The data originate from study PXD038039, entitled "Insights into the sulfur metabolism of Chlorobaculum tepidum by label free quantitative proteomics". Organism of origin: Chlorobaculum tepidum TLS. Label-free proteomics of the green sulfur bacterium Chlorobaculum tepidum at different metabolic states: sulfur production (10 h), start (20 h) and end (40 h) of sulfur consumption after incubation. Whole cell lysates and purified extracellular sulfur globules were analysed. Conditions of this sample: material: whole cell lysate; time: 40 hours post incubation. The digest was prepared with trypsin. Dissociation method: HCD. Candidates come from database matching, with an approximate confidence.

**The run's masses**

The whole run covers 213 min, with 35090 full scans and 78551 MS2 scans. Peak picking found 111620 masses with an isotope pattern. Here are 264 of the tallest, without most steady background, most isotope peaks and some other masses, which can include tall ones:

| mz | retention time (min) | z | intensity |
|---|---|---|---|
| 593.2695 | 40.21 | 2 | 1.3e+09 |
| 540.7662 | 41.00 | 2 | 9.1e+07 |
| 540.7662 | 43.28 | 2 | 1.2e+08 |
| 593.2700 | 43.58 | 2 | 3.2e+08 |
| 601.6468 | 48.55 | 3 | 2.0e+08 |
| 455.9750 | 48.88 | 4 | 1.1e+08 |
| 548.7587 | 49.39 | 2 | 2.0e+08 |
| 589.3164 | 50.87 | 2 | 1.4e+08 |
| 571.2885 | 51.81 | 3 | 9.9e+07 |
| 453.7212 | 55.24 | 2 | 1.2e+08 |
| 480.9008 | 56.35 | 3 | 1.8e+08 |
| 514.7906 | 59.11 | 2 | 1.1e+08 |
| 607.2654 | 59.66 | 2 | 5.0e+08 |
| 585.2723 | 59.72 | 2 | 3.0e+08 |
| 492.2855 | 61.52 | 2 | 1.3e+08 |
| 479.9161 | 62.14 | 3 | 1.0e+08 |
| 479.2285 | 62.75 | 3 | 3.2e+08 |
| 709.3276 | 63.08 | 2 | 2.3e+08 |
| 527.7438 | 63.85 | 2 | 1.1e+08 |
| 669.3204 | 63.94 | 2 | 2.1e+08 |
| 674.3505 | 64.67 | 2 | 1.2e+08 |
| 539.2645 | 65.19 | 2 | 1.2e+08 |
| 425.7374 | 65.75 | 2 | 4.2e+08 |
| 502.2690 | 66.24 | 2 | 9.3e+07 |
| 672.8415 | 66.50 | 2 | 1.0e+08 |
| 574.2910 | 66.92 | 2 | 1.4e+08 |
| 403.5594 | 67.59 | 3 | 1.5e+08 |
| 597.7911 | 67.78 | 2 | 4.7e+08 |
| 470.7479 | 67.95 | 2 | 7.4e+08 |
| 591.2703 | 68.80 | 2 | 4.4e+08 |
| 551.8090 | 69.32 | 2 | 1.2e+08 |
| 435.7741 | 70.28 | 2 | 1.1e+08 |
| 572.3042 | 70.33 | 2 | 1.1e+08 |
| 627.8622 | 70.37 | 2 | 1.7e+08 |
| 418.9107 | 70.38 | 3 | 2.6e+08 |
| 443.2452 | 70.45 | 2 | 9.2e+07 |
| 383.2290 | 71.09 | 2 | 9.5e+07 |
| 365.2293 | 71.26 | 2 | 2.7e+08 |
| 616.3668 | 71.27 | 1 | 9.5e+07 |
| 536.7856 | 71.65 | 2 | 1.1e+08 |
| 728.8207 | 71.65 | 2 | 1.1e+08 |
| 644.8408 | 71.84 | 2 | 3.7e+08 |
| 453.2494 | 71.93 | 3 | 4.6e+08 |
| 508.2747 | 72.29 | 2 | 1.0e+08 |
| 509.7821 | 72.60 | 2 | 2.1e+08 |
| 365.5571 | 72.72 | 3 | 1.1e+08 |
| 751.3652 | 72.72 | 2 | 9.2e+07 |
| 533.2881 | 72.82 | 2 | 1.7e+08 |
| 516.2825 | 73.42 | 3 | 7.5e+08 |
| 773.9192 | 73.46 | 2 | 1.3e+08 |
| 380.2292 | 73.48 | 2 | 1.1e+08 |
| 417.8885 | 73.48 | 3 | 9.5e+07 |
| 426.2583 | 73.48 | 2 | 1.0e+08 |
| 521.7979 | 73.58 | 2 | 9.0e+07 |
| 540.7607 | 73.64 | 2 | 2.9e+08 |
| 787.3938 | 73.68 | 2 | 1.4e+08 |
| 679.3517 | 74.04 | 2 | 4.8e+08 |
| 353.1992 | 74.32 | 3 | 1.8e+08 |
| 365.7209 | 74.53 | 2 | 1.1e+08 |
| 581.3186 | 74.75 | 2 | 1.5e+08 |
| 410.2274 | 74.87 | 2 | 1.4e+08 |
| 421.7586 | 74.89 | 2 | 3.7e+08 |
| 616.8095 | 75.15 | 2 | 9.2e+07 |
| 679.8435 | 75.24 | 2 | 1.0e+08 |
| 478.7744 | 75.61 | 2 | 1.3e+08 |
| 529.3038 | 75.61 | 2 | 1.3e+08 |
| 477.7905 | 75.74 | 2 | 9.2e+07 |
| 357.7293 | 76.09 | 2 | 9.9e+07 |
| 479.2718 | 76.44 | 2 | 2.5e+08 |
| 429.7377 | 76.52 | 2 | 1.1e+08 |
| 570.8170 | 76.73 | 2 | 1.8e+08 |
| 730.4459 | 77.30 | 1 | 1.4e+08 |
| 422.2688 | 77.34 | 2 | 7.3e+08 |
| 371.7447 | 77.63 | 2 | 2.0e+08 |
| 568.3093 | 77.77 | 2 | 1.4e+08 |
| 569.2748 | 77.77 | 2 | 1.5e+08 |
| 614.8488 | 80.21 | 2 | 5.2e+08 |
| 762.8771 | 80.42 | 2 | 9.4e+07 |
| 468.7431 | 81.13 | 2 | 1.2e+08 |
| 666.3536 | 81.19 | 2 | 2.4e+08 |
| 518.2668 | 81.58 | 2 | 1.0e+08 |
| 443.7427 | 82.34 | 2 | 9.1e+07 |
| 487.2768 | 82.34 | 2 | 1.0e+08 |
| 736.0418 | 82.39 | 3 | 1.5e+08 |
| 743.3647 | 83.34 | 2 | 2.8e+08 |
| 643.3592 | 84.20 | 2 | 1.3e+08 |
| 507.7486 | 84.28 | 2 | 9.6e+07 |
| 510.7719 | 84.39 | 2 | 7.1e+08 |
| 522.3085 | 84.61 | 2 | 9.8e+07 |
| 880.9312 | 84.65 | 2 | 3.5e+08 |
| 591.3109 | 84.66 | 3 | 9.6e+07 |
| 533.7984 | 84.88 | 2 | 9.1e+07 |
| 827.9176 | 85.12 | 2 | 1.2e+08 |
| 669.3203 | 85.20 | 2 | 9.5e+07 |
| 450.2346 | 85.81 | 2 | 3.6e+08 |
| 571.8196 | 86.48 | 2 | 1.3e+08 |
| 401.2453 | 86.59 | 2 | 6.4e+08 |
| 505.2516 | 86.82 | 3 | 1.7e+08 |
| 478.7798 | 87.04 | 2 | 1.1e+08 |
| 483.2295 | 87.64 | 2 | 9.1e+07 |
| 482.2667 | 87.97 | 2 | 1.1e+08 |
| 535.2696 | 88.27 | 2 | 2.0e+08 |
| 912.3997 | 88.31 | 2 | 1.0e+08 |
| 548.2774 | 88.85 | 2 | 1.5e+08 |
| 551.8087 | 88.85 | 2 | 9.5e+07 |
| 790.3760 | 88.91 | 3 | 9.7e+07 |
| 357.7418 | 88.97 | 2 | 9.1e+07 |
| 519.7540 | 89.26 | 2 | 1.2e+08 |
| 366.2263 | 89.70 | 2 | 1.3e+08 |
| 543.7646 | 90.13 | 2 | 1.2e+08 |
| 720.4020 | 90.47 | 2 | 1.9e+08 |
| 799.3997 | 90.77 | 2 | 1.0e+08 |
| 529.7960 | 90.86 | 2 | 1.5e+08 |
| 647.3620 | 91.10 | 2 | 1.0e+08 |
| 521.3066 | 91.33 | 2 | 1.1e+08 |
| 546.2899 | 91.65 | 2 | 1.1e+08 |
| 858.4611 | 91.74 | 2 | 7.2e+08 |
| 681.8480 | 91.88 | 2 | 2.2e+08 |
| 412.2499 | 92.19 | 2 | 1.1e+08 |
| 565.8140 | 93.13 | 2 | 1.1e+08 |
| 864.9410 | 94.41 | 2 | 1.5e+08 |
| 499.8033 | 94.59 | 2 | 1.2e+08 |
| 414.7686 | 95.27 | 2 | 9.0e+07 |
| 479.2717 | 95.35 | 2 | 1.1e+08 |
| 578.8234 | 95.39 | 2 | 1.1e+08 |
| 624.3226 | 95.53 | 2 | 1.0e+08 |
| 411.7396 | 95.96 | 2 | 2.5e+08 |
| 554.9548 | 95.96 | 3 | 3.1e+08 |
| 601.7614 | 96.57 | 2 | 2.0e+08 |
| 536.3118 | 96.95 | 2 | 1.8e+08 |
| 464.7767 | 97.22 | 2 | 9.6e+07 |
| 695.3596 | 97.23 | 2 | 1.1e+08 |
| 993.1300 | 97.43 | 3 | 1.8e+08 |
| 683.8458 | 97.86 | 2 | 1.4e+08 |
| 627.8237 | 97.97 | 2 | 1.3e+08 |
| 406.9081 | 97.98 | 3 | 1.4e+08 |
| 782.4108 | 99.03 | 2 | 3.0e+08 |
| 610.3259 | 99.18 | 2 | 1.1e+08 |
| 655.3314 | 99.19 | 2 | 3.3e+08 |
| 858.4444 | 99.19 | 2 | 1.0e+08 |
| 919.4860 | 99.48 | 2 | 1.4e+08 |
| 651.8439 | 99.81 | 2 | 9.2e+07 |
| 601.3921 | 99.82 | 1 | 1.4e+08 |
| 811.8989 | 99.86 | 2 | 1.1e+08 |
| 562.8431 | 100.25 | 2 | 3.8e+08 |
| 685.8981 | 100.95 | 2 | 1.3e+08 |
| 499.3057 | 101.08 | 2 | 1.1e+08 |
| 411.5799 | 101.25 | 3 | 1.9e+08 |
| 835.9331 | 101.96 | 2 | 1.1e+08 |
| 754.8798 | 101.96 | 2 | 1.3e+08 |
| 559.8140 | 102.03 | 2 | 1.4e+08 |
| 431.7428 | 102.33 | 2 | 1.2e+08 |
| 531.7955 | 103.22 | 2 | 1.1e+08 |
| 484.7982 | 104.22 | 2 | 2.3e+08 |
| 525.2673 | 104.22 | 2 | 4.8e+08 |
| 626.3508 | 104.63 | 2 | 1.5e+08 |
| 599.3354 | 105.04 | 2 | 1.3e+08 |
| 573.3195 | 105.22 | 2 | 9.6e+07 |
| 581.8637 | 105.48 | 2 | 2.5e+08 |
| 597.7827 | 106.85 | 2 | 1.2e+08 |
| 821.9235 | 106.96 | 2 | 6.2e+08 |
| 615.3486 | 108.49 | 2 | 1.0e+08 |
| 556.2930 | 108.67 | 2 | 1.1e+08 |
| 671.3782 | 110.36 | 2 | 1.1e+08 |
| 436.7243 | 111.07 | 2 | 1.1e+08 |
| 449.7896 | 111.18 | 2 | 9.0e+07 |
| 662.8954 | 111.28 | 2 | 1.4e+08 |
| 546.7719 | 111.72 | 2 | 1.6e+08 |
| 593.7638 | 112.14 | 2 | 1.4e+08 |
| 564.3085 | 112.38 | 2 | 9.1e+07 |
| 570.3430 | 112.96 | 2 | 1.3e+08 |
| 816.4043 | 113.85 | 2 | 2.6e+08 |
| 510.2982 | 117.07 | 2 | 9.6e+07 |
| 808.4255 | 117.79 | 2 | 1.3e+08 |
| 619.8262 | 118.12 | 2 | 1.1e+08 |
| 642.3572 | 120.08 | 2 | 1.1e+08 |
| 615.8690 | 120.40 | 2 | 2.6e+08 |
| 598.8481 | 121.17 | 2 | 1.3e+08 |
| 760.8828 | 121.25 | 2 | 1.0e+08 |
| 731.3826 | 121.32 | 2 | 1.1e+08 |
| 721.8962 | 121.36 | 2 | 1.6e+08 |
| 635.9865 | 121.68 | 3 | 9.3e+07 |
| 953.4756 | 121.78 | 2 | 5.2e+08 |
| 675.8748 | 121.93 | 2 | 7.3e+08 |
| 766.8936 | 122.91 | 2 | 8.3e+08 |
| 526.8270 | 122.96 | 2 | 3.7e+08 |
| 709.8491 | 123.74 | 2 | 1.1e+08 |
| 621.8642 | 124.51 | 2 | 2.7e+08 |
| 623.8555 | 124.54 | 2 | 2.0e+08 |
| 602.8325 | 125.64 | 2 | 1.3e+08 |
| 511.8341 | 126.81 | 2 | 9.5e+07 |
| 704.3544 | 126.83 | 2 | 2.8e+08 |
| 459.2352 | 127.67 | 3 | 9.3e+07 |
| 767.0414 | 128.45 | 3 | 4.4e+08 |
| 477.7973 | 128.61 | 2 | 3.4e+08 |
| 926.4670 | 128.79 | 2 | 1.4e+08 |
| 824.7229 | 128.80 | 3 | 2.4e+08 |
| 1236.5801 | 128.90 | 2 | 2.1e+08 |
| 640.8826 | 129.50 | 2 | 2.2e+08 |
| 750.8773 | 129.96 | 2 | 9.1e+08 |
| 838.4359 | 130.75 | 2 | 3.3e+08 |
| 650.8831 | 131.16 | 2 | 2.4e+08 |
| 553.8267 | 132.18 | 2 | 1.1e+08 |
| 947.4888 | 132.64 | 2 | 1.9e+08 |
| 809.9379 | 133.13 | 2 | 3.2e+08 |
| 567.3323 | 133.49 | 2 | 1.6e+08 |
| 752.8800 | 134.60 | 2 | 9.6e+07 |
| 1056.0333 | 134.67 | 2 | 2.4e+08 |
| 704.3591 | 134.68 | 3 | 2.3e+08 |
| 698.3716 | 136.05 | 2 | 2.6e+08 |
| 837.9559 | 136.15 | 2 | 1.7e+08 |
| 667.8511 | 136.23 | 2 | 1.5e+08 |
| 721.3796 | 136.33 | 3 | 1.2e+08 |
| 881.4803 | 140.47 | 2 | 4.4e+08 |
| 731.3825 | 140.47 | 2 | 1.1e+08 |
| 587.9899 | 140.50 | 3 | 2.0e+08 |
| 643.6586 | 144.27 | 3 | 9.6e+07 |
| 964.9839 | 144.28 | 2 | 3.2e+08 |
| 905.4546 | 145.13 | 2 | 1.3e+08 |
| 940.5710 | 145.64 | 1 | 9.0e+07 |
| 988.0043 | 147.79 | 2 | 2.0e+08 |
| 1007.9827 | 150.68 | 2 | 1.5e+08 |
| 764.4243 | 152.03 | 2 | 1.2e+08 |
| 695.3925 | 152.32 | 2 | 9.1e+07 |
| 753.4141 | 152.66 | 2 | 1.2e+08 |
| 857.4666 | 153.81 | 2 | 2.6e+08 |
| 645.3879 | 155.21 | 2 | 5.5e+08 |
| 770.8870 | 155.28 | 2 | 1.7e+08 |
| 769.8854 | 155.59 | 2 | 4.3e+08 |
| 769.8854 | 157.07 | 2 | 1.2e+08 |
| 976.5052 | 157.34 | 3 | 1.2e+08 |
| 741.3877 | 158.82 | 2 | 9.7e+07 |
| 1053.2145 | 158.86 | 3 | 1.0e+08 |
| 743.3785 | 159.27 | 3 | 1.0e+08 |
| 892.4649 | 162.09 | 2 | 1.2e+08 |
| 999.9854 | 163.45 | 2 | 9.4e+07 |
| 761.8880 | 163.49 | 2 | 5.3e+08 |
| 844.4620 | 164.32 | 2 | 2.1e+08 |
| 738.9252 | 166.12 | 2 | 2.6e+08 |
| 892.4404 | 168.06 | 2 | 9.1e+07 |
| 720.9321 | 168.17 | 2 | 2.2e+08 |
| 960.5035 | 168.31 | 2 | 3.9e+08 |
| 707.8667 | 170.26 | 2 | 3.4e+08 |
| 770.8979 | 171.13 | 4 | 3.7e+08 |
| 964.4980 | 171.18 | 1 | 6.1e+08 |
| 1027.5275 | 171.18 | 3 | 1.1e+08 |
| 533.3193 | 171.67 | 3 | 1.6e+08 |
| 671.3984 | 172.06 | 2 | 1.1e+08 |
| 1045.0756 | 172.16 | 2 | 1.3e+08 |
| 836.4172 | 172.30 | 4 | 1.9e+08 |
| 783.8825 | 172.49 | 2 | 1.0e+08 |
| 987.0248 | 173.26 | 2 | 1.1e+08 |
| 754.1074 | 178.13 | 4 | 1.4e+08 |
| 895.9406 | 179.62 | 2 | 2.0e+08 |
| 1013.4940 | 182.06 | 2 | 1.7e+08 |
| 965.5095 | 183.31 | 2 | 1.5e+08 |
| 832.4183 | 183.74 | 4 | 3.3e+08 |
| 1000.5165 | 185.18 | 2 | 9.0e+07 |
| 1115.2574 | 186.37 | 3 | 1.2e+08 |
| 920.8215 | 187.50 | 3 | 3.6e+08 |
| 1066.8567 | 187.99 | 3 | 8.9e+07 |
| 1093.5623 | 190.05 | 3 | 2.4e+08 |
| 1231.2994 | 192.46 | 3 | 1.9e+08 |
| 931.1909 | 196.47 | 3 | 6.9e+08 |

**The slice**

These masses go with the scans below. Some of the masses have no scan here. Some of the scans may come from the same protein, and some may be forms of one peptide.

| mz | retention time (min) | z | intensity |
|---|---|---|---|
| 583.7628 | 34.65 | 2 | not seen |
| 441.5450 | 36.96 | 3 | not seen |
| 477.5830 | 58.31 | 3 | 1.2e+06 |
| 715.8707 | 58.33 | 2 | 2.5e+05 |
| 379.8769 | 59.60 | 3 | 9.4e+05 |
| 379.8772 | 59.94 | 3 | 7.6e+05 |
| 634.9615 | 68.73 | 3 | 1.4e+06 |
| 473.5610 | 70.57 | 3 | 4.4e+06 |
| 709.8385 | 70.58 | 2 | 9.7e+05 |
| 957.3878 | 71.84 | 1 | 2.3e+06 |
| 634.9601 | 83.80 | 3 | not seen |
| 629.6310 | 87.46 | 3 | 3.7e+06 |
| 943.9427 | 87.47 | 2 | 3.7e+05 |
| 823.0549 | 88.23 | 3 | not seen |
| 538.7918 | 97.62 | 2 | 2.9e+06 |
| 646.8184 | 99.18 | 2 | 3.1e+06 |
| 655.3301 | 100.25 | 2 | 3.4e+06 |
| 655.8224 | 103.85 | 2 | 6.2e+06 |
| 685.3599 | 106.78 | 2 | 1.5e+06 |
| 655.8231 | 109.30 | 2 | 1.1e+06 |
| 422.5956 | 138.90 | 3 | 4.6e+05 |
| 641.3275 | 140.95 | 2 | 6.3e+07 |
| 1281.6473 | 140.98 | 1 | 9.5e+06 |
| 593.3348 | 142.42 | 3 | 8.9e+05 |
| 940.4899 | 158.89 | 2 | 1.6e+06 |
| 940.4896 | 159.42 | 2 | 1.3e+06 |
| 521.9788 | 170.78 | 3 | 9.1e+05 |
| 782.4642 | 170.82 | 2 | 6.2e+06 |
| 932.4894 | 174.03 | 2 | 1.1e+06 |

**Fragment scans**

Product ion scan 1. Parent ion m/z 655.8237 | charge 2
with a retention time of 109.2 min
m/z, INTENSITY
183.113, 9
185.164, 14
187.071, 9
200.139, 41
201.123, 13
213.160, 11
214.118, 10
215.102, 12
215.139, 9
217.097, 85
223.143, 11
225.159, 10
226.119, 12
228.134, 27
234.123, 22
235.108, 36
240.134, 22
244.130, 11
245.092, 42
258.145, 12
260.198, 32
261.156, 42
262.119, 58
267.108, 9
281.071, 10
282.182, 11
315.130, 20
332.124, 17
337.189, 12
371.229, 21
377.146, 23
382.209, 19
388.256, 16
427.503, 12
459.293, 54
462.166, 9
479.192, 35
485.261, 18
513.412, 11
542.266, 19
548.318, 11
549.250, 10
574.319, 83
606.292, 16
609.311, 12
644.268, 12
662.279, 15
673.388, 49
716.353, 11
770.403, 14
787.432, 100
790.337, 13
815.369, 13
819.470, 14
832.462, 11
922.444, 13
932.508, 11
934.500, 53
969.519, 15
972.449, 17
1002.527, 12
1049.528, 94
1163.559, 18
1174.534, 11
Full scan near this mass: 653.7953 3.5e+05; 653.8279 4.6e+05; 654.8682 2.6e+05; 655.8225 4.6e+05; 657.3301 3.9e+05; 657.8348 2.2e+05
First choice: FNN(deam)FNVDAQLK - 0.99
From: Bacteriochlorophyll a protein (fmoA, Q46393)
Peak identities: 787.432 = y7; 1049.528 = y9; 574.319 = y5; 262.119 = b2; 459.293 = y4; 934.500 = y8; 673.388 = y6; 245.092 = b2-NH3; 260.198 = y2; 377.146 = b3; 234.123 = a2; 371.229 = y3-NH3; 315.130 = internal-DAQ; 1163.559 = y10; 388.256 = y3; 770.403 = y7-NH3; 215.102 = internal-VD; 214.118 = internal-NV; 187.071 = internal-DA

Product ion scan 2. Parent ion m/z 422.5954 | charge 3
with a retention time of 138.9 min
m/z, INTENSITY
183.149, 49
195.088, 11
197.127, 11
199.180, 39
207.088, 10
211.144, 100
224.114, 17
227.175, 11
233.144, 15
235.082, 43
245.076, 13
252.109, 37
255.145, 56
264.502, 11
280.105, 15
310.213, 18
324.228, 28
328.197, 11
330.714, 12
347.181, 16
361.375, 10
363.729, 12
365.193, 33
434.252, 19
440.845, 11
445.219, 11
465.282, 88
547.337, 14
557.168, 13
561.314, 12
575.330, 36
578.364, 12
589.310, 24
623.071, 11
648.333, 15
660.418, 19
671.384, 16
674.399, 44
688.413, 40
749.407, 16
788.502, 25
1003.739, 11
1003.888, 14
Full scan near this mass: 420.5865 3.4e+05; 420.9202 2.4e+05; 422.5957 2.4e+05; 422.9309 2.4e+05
First choice: ILNHPLIPLVH - 0.99
From: Bacteriochlorophyll a protein (fmoA, Q46393)
Peak identities: 465.282 = y4; 255.145 = y2; 688.413 = b6; 199.180 = a2; 575.330 = b5; 365.193 = internal-LNH; 324.228 = internal-PLI; 788.502 = y7; 660.418 = a6; 310.213 = internal-PLV; 671.384 = b6-NH3; 233.144 = y4++; 547.337 = b10-NH3++; 578.364 = y5; 227.175 = b2

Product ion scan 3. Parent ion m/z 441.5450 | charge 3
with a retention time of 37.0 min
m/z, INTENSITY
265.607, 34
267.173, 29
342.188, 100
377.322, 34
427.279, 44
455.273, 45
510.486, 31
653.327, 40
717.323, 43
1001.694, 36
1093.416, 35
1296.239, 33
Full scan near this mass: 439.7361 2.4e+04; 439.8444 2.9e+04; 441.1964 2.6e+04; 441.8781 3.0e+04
First choice: RGQISPEM(ox)M(ox)NK - 0.60
From: Replicative DNA helicase (dnaB, Q8KFW5), if the peptide is right
Peak identities: 342.188 = b3; 455.273 = b4; 427.279 = a4; 717.323 = y6-CH4SO

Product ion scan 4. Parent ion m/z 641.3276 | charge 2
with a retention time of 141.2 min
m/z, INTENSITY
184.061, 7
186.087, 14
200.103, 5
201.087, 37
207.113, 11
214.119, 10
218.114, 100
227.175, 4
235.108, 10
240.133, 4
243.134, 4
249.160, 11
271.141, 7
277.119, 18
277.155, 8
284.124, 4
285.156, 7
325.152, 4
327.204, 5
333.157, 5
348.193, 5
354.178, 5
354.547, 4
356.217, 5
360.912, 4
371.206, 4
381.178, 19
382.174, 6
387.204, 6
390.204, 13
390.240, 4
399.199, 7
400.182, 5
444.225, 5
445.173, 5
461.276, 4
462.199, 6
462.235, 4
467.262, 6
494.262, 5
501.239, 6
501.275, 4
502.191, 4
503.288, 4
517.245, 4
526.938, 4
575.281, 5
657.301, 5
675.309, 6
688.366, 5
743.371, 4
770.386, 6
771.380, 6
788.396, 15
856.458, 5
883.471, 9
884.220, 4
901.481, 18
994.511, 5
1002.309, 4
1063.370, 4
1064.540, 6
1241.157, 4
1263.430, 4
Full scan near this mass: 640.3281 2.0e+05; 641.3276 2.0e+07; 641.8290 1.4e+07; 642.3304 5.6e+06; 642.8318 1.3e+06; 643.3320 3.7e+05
First choice: GGVGQFEILYAQ - 0.99
From: Bacteriochlorophyll a protein (fmoA, Q46393)
Peak identities: 218.114 = y2; 201.087 = y2-NH3; 381.178 = y3; 277.119 = internal-FE; 901.481 = b9; 788.396 = b8; 186.087 = internal-GQ; 390.204 = internal-FEI; 207.113 = internal-YA-CO; 249.160 = internal-LY-CO; 235.108 = internal-YA; 214.119 = b3; 277.155 = internal-LY; 399.199 = b5; 271.141 = b4; 285.156 = internal-VGQ; 770.386 = b8-H2O; 462.199 = internal-GQFE; 675.309 = b7; 382.174 = b5-NH3; 1064.540 = b10; 348.193 = internal-LYA; 657.301 = b7-H2O; 333.157 = internal-GQF; 200.103 = y2-H2O; 356.217 = internal-EIL; 494.262 = y4; 503.288 = internal-FEIL; 227.175 = internal-IL; 371.206 = a5; 390.240 = internal-ILY; 243.134 = internal-EI; 461.276 = internal-ILYA

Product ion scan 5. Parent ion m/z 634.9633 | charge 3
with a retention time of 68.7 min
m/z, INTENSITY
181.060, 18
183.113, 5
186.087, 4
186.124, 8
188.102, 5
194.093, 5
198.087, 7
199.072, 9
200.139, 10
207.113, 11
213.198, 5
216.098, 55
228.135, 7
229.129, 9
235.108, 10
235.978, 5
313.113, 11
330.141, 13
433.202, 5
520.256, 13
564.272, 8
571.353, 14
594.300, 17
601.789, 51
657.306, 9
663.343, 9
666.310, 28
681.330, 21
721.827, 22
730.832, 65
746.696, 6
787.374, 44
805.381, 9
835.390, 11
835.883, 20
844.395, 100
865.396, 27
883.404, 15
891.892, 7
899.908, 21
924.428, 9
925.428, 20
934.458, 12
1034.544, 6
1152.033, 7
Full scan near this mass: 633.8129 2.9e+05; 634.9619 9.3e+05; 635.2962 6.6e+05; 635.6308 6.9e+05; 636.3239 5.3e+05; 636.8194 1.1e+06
First choice: SQNLEEYRW(ox)SGGAYAR - 0.90
From: Bacteriochlorophyll a protein (fmoA, Q46393)
Peak identities: 844.395 = y14++; 730.832 = y12++; 216.098 = b2; 601.789 = y10++; 787.374 = y13++; 666.310 = y11++; 865.396 = y8-H2O; 721.827 = y12-H2O++; 681.330 = y7; 899.908 = y15-NH3++; 835.883 = y14-NH3++; 594.300 = y6; 883.404 = y8; 330.141 = b3; 520.256 = y9++; 207.113 = internal-AY-CO; 313.113 = b3-NH3; 835.390 = y14-H2O++; 235.108 = internal-AY; 200.139 = internal-NL-CO; 657.306 = y11-H2O++; 229.129 = y2-NH3; 199.072 = b2-NH3; 198.087 = b2-H2O; 228.135 = internal-NL; 433.202 = y8-H2O++; 188.102 = a2; 186.087 = internal-GGA

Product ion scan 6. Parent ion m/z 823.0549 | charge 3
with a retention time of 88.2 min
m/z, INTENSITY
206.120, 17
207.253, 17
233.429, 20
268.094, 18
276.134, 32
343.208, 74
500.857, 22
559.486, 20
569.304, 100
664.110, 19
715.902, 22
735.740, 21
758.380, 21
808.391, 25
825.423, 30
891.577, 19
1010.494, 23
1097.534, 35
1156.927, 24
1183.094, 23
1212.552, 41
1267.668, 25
First choice: FQSTANSYLTAADSGQQQPEPAR - 0.90
From: Replicative DNA helicase (dnaB, Q8KFW5)
Peak identities: 569.304 = y5; 343.208 = y3; 1212.552 = y11; 1097.534 = y10; 276.134 = b2; 825.423 = y7; 808.391 = y7-NH3; 1010.494 = y9

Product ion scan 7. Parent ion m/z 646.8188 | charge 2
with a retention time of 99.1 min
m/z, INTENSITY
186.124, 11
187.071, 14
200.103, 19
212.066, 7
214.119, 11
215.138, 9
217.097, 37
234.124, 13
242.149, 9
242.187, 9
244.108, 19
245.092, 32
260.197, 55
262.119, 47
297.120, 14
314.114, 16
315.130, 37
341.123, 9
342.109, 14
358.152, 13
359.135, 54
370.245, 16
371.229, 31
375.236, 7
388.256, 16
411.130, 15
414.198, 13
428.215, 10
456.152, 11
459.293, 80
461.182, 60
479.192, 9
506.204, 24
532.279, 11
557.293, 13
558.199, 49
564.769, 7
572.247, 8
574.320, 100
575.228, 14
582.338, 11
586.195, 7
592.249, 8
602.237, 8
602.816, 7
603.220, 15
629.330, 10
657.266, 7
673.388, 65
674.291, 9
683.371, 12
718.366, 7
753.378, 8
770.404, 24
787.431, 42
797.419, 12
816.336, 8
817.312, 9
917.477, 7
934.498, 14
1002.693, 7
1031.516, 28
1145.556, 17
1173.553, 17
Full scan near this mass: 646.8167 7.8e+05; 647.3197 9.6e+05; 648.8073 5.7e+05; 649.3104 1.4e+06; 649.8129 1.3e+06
Against scan 1, this peptide measures about 18.01 Da lighter. The peaks in common include that scan's b2, y2, y3, y4, y5, y6, y7 and y8. Moved by the same mass: scan 1's b3 to 359.135, y9 to 1031.516, y10 to 1145.556.
First choice: FNN(-nh3)FNVDAQLK - 0.75
From: Bacteriochlorophyll a protein (fmoA, Q46393), if the peptide is right
Peak identities: 574.320 = y5; 459.293 = y4; 673.388 = y6; 260.197 = y2; 359.135 = b3; 262.119 = b2; 787.431 = y7; 315.130 = internal-DAQ; 245.092 = b2-NH3; 371.229 = y3-NH3; 1031.516 = y9; 506.204 = b4; 770.404 = y7-NH3; 200.103 = internal-AQ; 244.108 = b2-H2O; 1145.556 = y10; 388.256 = y3; 370.245 = y3-H2O; 603.220 = b5-NH3; 187.071 = internal-DA; 934.498 = y8; 342.109 = b3-NH3; 557.293 = y5-NH3; 234.124 = a2; 414.198 = internal-VDAQ; 214.119 = internal-NV; 186.124 = internal-NV-CO; 428.215 = internal-DAQL; 242.187 = y2-H2O; 242.149 = internal-QL; 341.123 = b3-H2O; 817.312 = b7-NH3; 816.336 = b7-H2O; 602.237 = b5-H2O; 212.066 = internal-NN(-nh3); 564.769 = y10-NH3++; 917.477 = y8-NH3

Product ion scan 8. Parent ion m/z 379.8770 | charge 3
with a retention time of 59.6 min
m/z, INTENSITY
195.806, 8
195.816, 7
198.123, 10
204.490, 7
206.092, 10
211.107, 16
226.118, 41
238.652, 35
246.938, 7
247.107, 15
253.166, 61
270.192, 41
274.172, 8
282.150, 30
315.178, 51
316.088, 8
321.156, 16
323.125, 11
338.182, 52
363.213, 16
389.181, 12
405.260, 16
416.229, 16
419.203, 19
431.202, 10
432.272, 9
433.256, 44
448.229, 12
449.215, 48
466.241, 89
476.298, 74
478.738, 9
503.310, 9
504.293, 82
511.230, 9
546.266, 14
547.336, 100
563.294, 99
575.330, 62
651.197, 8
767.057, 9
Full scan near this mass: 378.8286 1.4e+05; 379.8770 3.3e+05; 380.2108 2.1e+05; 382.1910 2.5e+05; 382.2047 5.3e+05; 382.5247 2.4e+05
First choice: IRYAAPQYR - 0.99
From: Bacteriochlorophyll a protein (fmoA, Q46393)
Peak identities: 547.336 = a5; 563.294 = y4; 466.241 = y3; 504.293 = b4; 476.298 = a4; 575.330 = b5; 253.166 = b2-NH3; 338.182 = y2; 449.215 = y3-NH3; 433.256 = b3; 226.118 = internal-PQ; 270.192 = b2; 282.150 = y4++; 321.156 = y2-NH3; 416.229 = b3-NH3; 405.260 = a3; 546.266 = y4-NH3; 448.229 = y3-H2O; 389.181 = internal-PQY; 198.123 = internal-PQ-CO

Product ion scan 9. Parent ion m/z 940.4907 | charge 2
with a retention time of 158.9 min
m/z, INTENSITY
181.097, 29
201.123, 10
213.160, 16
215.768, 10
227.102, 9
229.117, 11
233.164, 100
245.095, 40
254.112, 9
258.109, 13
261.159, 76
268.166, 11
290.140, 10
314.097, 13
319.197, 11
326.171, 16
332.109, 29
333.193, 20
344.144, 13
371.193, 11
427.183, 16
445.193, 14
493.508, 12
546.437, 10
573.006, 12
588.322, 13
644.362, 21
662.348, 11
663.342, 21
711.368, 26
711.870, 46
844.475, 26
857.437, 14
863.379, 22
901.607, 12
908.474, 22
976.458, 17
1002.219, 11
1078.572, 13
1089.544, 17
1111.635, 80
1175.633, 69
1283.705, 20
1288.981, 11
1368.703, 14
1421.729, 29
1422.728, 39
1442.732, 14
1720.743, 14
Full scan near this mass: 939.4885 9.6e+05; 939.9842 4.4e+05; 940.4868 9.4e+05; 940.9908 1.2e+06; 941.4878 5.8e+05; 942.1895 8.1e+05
First choice: LFIDDTPGISIM(ox)ELTAK - 0.90
From: Replicative DNA helicase (dnaB, Q8KFW5)
Peak identities: 233.164 = a2; 1111.635 = y11-CH4SO; 261.159 = b2; 1175.633 = y11; 332.109 = internal-DDT; 844.475 = y8-CH4SO; 908.474 = y8; 644.362 = y6-CH4SO; 445.193 = internal-IDDT; 1442.732 = y14-CH4SO; 1078.572 = y10; 344.144 = internal-IDD; 588.322 = y11++; 314.097 = internal-DDT-H2O; 319.197 = y3; 268.166 = internal-PGI; 201.123 = y2-NH3

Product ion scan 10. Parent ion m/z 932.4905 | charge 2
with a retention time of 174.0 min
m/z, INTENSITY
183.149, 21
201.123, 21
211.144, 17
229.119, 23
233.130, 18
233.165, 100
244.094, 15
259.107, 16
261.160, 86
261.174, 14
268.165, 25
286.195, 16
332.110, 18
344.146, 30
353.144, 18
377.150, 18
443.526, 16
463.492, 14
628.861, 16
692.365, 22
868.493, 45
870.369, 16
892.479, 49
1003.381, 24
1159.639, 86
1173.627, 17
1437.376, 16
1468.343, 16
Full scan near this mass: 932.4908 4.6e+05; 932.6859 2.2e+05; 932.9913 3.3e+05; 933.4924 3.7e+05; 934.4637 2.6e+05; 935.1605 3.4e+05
Against scan 9, the neutral mass is about 16.00 Da lighter. The peaks in common include scan 9's b2. Shifted by that mass: that scan's y8 to 892.479, y11 to 1159.639.
First choice: LFIDDTPGISIMELTAK - 0.90
From: Replicative DNA helicase (dnaB, Q8KFW5)
Peak identities: 233.165 = a2; 1159.639 = y11; 261.160 = b2; 892.479 = y8; 344.146 = internal-IDD; 268.165 = internal-PGI; 229.119 = internal-ID; 692.365 = y6; 201.123 = y2-NH3; 332.110 = internal-DDT

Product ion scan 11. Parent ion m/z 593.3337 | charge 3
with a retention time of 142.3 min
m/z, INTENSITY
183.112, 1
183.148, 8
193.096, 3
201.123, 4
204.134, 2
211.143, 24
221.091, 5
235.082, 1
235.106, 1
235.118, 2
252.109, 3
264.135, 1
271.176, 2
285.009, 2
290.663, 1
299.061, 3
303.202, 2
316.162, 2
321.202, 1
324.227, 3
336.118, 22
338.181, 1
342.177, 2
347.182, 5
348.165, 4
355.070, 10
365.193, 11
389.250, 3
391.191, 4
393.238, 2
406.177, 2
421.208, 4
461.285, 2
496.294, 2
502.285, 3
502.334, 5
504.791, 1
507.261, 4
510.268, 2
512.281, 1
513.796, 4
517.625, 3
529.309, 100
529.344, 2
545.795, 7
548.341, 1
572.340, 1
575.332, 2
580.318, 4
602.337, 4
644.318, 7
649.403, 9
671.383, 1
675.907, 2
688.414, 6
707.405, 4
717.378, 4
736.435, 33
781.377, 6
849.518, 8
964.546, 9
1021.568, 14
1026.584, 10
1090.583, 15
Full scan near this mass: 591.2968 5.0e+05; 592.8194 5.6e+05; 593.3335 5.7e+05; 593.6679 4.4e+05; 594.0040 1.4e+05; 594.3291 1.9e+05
First choice: LNHPLIPLVHHGM(ox)VGK - 0.99
From: Bacteriochlorophyll a protein (fmoA, Q46393)
Peak identities: 1090.583 = y10; 365.193 = b3; 1026.584 = y10-CH4SO; 644.318 = y6; 545.795 = y10++; 688.414 = b6; 781.377 = y7; 347.182 = b3-H2O; 580.318 = y6-CH4SO; 707.405 = y13++; 513.796 = y10-CH4SO++; 602.337 = y11++; 507.261 = y5; 348.165 = b3-NH3; 391.191 = y7++; 717.378 = y7-CH4SO; 517.625 = y14+++; 324.227 = internal-PLI; 575.332 = b5; 204.134 = y2; 303.202 = y3; 393.238 = b7++; 461.285 = internal-HPLI; 671.383 = b6-NH3

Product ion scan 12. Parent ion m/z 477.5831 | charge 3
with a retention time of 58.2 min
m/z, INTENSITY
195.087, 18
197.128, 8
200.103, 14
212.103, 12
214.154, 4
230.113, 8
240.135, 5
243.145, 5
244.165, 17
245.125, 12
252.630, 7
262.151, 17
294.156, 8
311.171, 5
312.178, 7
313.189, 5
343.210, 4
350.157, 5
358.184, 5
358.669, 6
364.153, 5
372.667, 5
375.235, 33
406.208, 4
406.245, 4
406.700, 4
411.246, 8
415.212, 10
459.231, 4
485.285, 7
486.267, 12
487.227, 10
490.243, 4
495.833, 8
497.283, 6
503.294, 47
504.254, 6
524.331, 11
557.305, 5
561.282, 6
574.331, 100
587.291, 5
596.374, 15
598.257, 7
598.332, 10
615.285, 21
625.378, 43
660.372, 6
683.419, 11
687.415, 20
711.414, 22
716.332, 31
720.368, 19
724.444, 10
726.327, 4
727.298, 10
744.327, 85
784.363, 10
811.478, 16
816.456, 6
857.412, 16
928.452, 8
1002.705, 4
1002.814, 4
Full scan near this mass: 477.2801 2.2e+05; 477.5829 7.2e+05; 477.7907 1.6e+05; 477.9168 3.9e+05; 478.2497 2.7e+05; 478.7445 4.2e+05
First choice: SNREQEIAQISR - 0.99
From: Replicative DNA helicase (dnaB, Q8KFW5)
Peak identities: 574.331 = y5; 744.327 = b6; 503.294 = y4; 375.235 = y3; 716.332 = a6; 615.285 = b5; 687.415 = y6; 262.151 = y2; 857.412 = b7; 200.103 = internal-AQ; 486.267 = y4-NH3; 245.125 = y2-NH3; 727.298 = b6-NH3; 487.227 = b4; 928.452 = b8; 485.285 = y4-H2O; 598.257 = b5-NH3; 816.456 = y7; 372.667 = b6++; 587.291 = a5; 557.305 = y5-NH3; 243.145 = y4-H2O++; 364.153 = b6-NH3++; 313.189 = internal-IAQ; 358.184 = b3; 459.231 = a4

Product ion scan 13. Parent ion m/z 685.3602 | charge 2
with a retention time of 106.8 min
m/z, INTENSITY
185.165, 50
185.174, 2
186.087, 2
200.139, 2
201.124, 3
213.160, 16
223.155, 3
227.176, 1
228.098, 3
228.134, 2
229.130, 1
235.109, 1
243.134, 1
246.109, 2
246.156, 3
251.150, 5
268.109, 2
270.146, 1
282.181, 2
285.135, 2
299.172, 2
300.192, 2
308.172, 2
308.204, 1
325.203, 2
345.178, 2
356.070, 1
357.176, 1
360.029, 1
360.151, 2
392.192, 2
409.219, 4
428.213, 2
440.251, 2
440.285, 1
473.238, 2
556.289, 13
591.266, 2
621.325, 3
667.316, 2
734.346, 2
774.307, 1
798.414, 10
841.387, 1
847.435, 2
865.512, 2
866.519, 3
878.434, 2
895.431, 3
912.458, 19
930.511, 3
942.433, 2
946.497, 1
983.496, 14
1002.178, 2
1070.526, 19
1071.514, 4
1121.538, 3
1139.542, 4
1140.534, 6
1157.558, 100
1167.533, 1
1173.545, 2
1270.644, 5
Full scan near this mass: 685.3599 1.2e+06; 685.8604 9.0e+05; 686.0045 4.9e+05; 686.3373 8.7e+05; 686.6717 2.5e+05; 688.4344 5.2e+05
First choice: VISSANIEFYAR - 0.99
From: Replicative DNA helicase (dnaB, Q8KFW5)
Peak identities: 1157.558 = y10; 185.165 = a2; 912.458 = y7; 1070.526 = y9; 213.160 = b2; 983.496 = y8; 556.289 = y4; 798.414 = y6; 1140.534 = y10-NH3; 1270.644 = y11; 409.219 = y3; 1139.542 = y10-H2O; 201.124 = internal-IS; 246.156 = y2; 895.431 = y7-NH3; 228.098 = internal-SSA-H2O; 360.151 = internal-SSAN; 200.139 = internal-NI-CO; 392.192 = y3-NH3; 300.192 = b3; 440.251 = b5-H2O; 186.087 = internal-AN; 667.316 = y5-H2O; 228.134 = internal-NI; 282.181 = b3-H2O; 246.109 = internal-SSA; 357.176 = internal-NIE; 243.134 = internal-IE; 235.109 = internal-YA; 229.130 = y2-NH3
Probable second peptide in the scan: GIQETM(ox)QDLYR, 2+, precursor 685.32. Ions: 299.172 = b3; 428.213 = b4; 841.387 = y6; 942.433 = y7

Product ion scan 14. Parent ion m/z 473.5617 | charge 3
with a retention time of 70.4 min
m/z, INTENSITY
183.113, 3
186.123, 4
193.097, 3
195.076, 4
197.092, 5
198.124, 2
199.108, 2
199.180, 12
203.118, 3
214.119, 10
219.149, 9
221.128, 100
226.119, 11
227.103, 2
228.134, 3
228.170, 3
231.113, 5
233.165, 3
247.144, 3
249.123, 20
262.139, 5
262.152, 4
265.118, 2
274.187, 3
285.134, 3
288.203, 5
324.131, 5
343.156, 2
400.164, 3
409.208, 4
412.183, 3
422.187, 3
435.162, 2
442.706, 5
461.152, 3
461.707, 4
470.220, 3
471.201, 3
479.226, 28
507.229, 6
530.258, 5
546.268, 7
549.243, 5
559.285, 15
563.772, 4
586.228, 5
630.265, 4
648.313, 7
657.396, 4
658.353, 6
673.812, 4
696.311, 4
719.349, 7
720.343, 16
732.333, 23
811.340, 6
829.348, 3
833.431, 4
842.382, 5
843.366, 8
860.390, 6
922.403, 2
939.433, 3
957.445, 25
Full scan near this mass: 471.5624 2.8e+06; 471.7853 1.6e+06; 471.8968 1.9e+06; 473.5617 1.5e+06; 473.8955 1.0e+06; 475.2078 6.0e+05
First choice: TFVNPQGEHFDK - 0.99
From: Cytochrome DsrJ (CT2242, Q8KAC1)
Peak identities: 221.128 = a2; 479.226 = y8++; 957.445 = y8; 732.333 = y6; 249.123 = b2; 559.285 = b5; 226.119 = internal-PQ; 214.119 = internal-VN; 219.149 = internal-FV-CO; 843.366 = y7-NH3; 546.268 = y4; 860.390 = y7; 549.243 = internal-PQGEH; 262.139 = y2; 842.382 = y7-H2O; 324.131 = internal-GEH; 231.113 = b2-H2O; 186.123 = internal-VN-CO; 409.208 = y3; 696.311 = internal-PQGEHF; 471.201 = internal-GEHF; 412.183 = internal-PQGE; 285.134 = internal-HF; 422.187 = y7-NH3++; 400.164 = internal-HFD; 247.144 = internal-FV; 470.220 = y8-H2O++; 939.433 = y8-H2O; 198.124 = internal-PQ-CO

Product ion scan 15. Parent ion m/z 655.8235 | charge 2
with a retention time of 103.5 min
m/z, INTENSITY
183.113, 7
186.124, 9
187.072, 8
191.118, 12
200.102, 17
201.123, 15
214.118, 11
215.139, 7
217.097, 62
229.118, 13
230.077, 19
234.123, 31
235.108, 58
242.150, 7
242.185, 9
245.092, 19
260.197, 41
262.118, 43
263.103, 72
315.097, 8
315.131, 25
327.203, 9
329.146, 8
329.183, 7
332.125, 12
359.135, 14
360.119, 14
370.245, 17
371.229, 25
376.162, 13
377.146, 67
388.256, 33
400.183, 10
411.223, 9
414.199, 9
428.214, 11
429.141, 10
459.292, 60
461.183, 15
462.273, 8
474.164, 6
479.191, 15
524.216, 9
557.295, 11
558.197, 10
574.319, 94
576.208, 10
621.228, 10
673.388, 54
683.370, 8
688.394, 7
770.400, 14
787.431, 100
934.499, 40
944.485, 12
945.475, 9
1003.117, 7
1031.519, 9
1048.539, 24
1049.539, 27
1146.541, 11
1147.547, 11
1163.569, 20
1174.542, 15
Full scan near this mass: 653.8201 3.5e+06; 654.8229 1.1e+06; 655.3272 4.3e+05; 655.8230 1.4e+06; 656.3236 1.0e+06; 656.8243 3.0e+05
Same precursor as scan 1, but 6 min earlier. The peaks in common include scan 1's y2, y3, y4, y5, y6, y7, y8 and y10.
First choice: FNN(deam)FNVDAQLK - 0.80; FN(deam)NFNVDAQLK - 0.20
Same sequence; the site is what is uncertain.
From: Bacteriochlorophyll a protein (fmoA, Q46393)
Peak identities (best match): 787.431 = y7; 574.319 = y5; 263.103 = internal-N(deam)F; 377.146 = b3; 459.292 = y4; 235.108 = internal-N(deam)F-CO; 673.388 = y6; 262.118 = b2; 260.197 = y2; 934.499 = y8; 388.256 = y3; 234.123 = a2; 315.131 = internal-DAQ; 371.229 = y3-NH3; 1163.569 = y10; 245.092 = b2-NH3; 230.077 = internal-NN(deam); 370.245 = y3-H2O; 200.102 = internal-AQ; 359.135 = b3-H2O; 770.400 = y7-NH3; 360.119 = b3-NH3; 557.295 = y5-NH3; 428.214 = internal-DAQL; 214.118 = internal-NV; 621.228 = b5-NH3; 400.183 = internal-NVDA; 186.124 = internal-NV-CO; 524.216 = b4; 1031.519 = y9-H2O; 414.199 = internal-VDAQ; 242.185 = y2-H2O; 187.072 = internal-DA; 329.146 = internal-NVD; 242.150 = internal-QL

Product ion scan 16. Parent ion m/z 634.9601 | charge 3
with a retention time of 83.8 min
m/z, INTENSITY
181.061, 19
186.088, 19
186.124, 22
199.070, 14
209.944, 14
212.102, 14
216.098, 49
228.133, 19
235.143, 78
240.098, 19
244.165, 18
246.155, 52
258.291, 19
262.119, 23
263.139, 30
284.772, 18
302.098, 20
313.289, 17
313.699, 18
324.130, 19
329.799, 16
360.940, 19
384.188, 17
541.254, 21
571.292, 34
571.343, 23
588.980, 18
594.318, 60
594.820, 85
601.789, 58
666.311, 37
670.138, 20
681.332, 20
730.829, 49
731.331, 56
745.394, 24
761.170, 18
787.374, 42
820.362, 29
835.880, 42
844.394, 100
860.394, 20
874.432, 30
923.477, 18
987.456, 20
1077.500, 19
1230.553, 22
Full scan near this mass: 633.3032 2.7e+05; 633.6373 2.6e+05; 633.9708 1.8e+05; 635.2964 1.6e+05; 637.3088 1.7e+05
First choice: SQNLEEYRW(ox)SGGAYAR - 0.40
From: Bacteriochlorophyll a protein (fmoA, Q46393), if the peptide is right
Peak identities: 844.394 = y14++; 601.789 = y10++; 731.331 = y12++ isotope; 246.155 = y2; 216.098 = b2; 730.829 = y12++; 835.880 = y14-NH3++; 787.374 = y13++; 666.311 = y11++; 820.362 = b14-H2O++; 681.332 = y7; 186.088 = internal-GGA; 199.070 = b2-NH3

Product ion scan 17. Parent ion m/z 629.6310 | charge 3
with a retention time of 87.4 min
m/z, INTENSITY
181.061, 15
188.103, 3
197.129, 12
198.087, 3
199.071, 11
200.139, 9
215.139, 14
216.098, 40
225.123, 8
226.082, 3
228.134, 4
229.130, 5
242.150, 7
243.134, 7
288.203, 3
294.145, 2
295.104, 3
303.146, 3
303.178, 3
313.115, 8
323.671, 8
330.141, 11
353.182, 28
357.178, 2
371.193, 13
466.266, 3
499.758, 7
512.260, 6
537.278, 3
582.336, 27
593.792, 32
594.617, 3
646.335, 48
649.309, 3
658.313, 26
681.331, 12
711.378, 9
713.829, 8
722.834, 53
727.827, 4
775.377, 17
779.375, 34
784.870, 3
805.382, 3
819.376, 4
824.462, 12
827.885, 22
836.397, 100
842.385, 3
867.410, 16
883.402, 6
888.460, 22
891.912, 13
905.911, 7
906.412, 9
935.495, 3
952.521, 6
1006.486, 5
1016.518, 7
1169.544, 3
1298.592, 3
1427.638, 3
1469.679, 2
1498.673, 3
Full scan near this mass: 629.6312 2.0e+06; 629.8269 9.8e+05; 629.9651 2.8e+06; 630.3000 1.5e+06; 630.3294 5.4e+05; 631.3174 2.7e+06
Against scan 5, the neutral mass is about 16.00 Da lighter. The peaks in common include scan 5's b2, b3 and y7. Moved by the same mass, divided by the ion's charge: scan 5's y8 to 867.410, y9++ to 512.260, y10++ to 593.792, y11++ to 658.313, y12++ to 722.834.
First choice: SQNLEEYRWSGGAYAR - 0.99
From: Bacteriochlorophyll a protein (fmoA, Q46393)
Peak identities: 836.397 = y14++; 722.834 = y12++; 216.098 = b2; 779.375 = y13++; 593.792 = y10++; 658.313 = y11++; 827.885 = y14-NH3++; 867.410 = y8; 891.912 = y15-NH3++; 681.331 = y7; 330.141 = b3; 199.071 = b2-NH3; 200.139 = internal-NL-CO; 713.829 = y12-H2O++; 313.115 = b3-NH3; 512.260 = y9++; 1006.486 = y9-NH3; 229.130 = y2-NH3; 228.134 = internal-NL; 649.309 = y11-H2O++; 1169.544 = y10-NH3; 198.087 = b2-H2O; 188.103 = a2; 537.278 = y5; 1427.638 = y12-NH3; 1298.592 = y11-NH3; 357.178 = internal-NLE
Probable second peptide in the scan: ELQLEPM(ox)VQR, 2+, precursor 629.83. Ions: 243.134 = b2; 303.178 = y2; 371.193 = b3; 646.335 = y5; 775.377 = y6; 888.460 = y7; 1016.518 = y8

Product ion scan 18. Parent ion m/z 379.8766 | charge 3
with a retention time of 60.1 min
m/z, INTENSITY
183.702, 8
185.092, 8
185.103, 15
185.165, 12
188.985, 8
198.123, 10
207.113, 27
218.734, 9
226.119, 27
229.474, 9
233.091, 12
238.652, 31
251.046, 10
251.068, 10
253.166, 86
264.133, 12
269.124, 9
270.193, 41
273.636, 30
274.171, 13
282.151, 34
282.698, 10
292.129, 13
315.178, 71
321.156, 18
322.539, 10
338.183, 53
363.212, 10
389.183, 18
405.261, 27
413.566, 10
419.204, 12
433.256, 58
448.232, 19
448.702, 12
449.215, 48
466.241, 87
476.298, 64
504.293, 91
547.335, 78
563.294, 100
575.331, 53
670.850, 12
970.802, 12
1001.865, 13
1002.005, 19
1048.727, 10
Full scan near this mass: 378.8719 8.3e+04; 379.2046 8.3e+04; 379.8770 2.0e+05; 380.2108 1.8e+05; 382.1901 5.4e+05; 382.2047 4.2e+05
Same precursor as scan 8. Shared peaks include scan 8's b2, b3, b4, b5, y2, y3, y4 and y4++.
First choice: IRYAAPQYR - 0.99
From: Bacteriochlorophyll a protein (fmoA, Q46393)
Peak identities: 563.294 = y4; 504.293 = b4; 466.241 = y3; 253.166 = b2-NH3; 547.335 = a5; 476.298 = a4; 433.256 = b3; 338.183 = y2; 575.331 = b5; 449.215 = y3-NH3; 270.193 = b2; 282.151 = y4++; 273.636 = y4-NH3++; 226.119 = internal-PQ; 405.261 = a3; 448.232 = y3-H2O; 321.156 = y2-NH3; 389.183 = internal-PQY; 292.129 = internal-QY; 264.133 = internal-QY-CO; 198.123 = internal-PQ-CO

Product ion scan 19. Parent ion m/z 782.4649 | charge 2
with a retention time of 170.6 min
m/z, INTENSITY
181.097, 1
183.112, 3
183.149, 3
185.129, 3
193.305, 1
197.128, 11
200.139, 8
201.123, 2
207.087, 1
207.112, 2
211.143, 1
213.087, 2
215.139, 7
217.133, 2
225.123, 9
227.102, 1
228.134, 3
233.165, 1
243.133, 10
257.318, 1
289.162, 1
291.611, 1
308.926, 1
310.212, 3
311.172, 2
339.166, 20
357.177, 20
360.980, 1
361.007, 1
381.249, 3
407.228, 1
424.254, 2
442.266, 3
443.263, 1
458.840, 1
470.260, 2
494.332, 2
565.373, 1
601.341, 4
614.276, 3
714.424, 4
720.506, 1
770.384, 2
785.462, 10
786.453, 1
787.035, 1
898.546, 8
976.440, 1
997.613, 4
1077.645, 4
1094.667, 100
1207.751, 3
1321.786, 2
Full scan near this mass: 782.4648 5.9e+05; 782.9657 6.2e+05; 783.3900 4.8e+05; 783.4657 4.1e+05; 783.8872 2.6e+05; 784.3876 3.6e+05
First choice: ELNIPVIALAQLNR - 0.99
From: Replicative DNA helicase (dnaB, Q8KFW5)
Peak identities: 1094.667 = y10; 357.177 = b3; 339.166 = b3-H2O; 197.128 = internal-PV; 785.462 = y7; 243.133 = b2; 225.123 = b2-H2O; 898.546 = y8; 200.139 = internal-LN-CO; 215.139 = a2; 997.613 = y9; 714.424 = y6; 601.341 = y5; 1077.645 = y10-NH3; 1207.751 = y11; 381.249 = internal-PVIA; 228.134 = internal-LN; 183.149 = internal-IP-CO; 442.266 = a4; 310.212 = internal-IPV; 185.129 = internal-IA; 424.254 = internal-NIPV; 470.260 = b4; 494.332 = internal-PVIAL; 1321.786 = y12; 289.162 = y2; 211.143 = internal-IP; 565.373 = internal-PVIALA

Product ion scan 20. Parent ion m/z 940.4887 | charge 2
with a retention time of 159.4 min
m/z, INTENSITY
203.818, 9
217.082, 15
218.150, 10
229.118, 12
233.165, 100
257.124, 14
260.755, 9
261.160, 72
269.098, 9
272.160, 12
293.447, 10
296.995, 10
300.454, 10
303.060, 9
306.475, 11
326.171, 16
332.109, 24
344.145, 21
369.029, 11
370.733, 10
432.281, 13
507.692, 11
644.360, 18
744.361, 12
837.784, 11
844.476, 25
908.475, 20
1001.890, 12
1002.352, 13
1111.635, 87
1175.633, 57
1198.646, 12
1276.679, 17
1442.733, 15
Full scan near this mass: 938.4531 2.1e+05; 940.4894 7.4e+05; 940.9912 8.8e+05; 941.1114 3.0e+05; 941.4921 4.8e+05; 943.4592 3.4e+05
The same precursor as scan 9. The peaks in common include that scan's b2, y8 and y11.
First choice: LFIDDTPGISIM(ox)ELTAK - 0.90
From: Replicative DNA helicase (dnaB, Q8KFW5)
Peak identities: 233.165 = a2; 1111.635 = y11-CH4SO; 261.160 = b2; 1175.633 = y11; 844.476 = y8-CH4SO; 332.109 = internal-DDT; 344.145 = internal-IDD; 908.475 = y8; 644.360 = y6-CH4SO; 1276.679 = y12; 1442.733 = y14-CH4SO; 217.082 = internal-DT; 432.281 = y4; 229.118 = internal-ID; 218.150 = y2

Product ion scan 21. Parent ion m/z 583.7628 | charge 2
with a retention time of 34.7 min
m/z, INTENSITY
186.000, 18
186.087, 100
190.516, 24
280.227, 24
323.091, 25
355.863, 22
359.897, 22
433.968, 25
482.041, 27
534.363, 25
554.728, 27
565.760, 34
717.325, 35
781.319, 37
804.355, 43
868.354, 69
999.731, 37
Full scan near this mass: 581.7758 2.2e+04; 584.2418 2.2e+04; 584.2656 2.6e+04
First choice: GQISPEM(ox)M(ox)NK - 0.90
From: Replicative DNA helicase (dnaB, Q8KFW5)
Peak identities: 186.087 = b2; 868.354 = y7; 804.355 = y7-CH4SO; 781.319 = y6; 717.325 = y6-CH4SO

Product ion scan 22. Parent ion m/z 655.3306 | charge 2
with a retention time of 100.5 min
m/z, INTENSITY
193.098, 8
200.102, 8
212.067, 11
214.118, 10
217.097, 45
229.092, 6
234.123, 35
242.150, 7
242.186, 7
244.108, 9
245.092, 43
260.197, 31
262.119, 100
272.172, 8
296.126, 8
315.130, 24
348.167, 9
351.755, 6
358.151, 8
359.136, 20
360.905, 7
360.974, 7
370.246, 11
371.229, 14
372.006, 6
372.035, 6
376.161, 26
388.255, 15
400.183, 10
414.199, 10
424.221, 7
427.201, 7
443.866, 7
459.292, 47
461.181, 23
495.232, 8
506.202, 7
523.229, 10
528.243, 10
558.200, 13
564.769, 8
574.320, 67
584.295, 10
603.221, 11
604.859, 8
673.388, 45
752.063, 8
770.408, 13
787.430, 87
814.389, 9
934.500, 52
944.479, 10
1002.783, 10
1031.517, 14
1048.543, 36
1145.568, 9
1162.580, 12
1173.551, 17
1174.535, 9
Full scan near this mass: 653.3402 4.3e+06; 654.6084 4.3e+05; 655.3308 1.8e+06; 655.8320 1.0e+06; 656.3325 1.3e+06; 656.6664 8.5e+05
Relative to scan 1, the neutral mass is about 0.99 Da lighter. The peaks in common include scan 1's b2, y2, y3, y4, y5, y6, y7 and y8. Shifted by that mass: scan 1's b3 to 376.161, y9 to 1048.543, y10 to 1162.580.
First choice: FNNFNVDAQLK - 0.99
From: Bacteriochlorophyll a protein (fmoA, Q46393)
Peak identities: 262.119 = b2; 787.430 = y7; 574.320 = y5; 934.500 = y8; 459.292 = y4; 673.388 = y6; 245.092 = b2-NH3; 1048.543 = y9; 234.123 = a2; 260.197 = y2; 376.161 = b3; 315.130 = internal-DAQ; 359.136 = b3-NH3; 388.255 = y3; 1031.517 = y9-NH3; 371.229 = y3-NH3; 770.408 = y7-NH3; 1162.580 = y10; 370.246 = y3-H2O; 414.199 = internal-VDAQ; 214.118 = internal-NV; 523.229 = b4; 400.183 = internal-NVDA; 1145.568 = y10-NH3; 244.108 = b2-H2O; 348.167 = a3; 200.102 = internal-AQ; 495.232 = a4; 358.151 = b3-H2O; 242.150 = internal-QL; 242.186 = y2-H2O; 506.202 = b4-NH3; 229.092 = internal-NN

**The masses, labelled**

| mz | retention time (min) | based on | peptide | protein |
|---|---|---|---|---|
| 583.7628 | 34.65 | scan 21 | GQISPEM(ox)M(ox)NK | dnaB |
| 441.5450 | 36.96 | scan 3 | RGQISPEM(ox)M(ox)NK (uncertain) | dnaB, if the peptide is right |
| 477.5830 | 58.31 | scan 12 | SNREQEIAQISR | dnaB |
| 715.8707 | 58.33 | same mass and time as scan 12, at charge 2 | SNREQEIAQISR | dnaB |
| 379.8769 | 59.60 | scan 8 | IRYAAPQYR | fmoA |
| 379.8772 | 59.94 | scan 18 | IRYAAPQYR | fmoA |
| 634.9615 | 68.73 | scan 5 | SQNLEEYRW(ox)SGGAYAR | fmoA |
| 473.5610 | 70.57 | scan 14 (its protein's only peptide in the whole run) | TFVNPQGEHFDK | Cytochrome DsrJ (Q8KAC1) (rests on one peptide) |
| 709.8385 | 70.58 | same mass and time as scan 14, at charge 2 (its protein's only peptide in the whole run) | TFVNPQGEHFDK | Cytochrome DsrJ (Q8KAC1) (rests on one peptide) |
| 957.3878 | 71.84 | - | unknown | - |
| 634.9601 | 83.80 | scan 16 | SQNLEEYRW(ox)SGGAYAR (only a guess) | fmoA, if the peptide is right |
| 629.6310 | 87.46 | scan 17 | SQNLEEYRWSGGAYAR | fmoA |
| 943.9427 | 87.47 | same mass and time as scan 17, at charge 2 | SQNLEEYRWSGGAYAR | fmoA |
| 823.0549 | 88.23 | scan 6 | FQSTANSYLTAADSGQQQPEPAR | dnaB |
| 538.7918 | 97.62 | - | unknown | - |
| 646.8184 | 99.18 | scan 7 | FNN(-nh3)FNVDAQLK (uncertain) | fmoA, if the peptide is right |
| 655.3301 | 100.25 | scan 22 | FNNFNVDAQLK | fmoA |
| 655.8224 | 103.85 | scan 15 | FNN(deam)FNVDAQLK (site uncertain) | fmoA |
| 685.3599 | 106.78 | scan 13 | VISSANIEFYAR | dnaB |
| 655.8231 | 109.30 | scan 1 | FNN(deam)FNVDAQLK | fmoA |
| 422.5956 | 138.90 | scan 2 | ILNHPLIPLVH | fmoA |
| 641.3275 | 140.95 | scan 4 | GGVGQFEILYAQ | fmoA |
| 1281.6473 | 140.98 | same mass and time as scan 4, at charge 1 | GGVGQFEILYAQ | fmoA |
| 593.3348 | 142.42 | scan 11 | LNHPLIPLVHHGM(ox)VGK | fmoA |
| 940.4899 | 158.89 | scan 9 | LFIDDTPGISIM(ox)ELTAK | dnaB |
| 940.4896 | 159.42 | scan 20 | LFIDDTPGISIM(ox)ELTAK | dnaB |
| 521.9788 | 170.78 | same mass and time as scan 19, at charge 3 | ELNIPVIALAQLNR | dnaB |
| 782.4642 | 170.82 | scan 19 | ELNIPVIALAQLNR | dnaB |
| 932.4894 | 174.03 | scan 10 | LFIDDTPGISIMELTAK | dnaB |

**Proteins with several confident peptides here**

- Scans 1, 2, 4, 5, 8, 11, 15, 17, 18 and 22: 6 peptides of Bacteriochlorophyll a protein (fmoA, Q46393). These scans cover residues 287-314, 323-347 and 355-366 of its 366 residues. Scans 7 and 16 may belong here too.
- Scans 6, 9, 10, 12, 13, 19, 20 and 21: 6 peptides of Replicative DNA helicase (dnaB, Q8KFW5). These scans cover residues 112-123, 282-291, 304-320, 349-360, 368-381 and 460-482 of its 511 residues. Scan 3 may belong here too.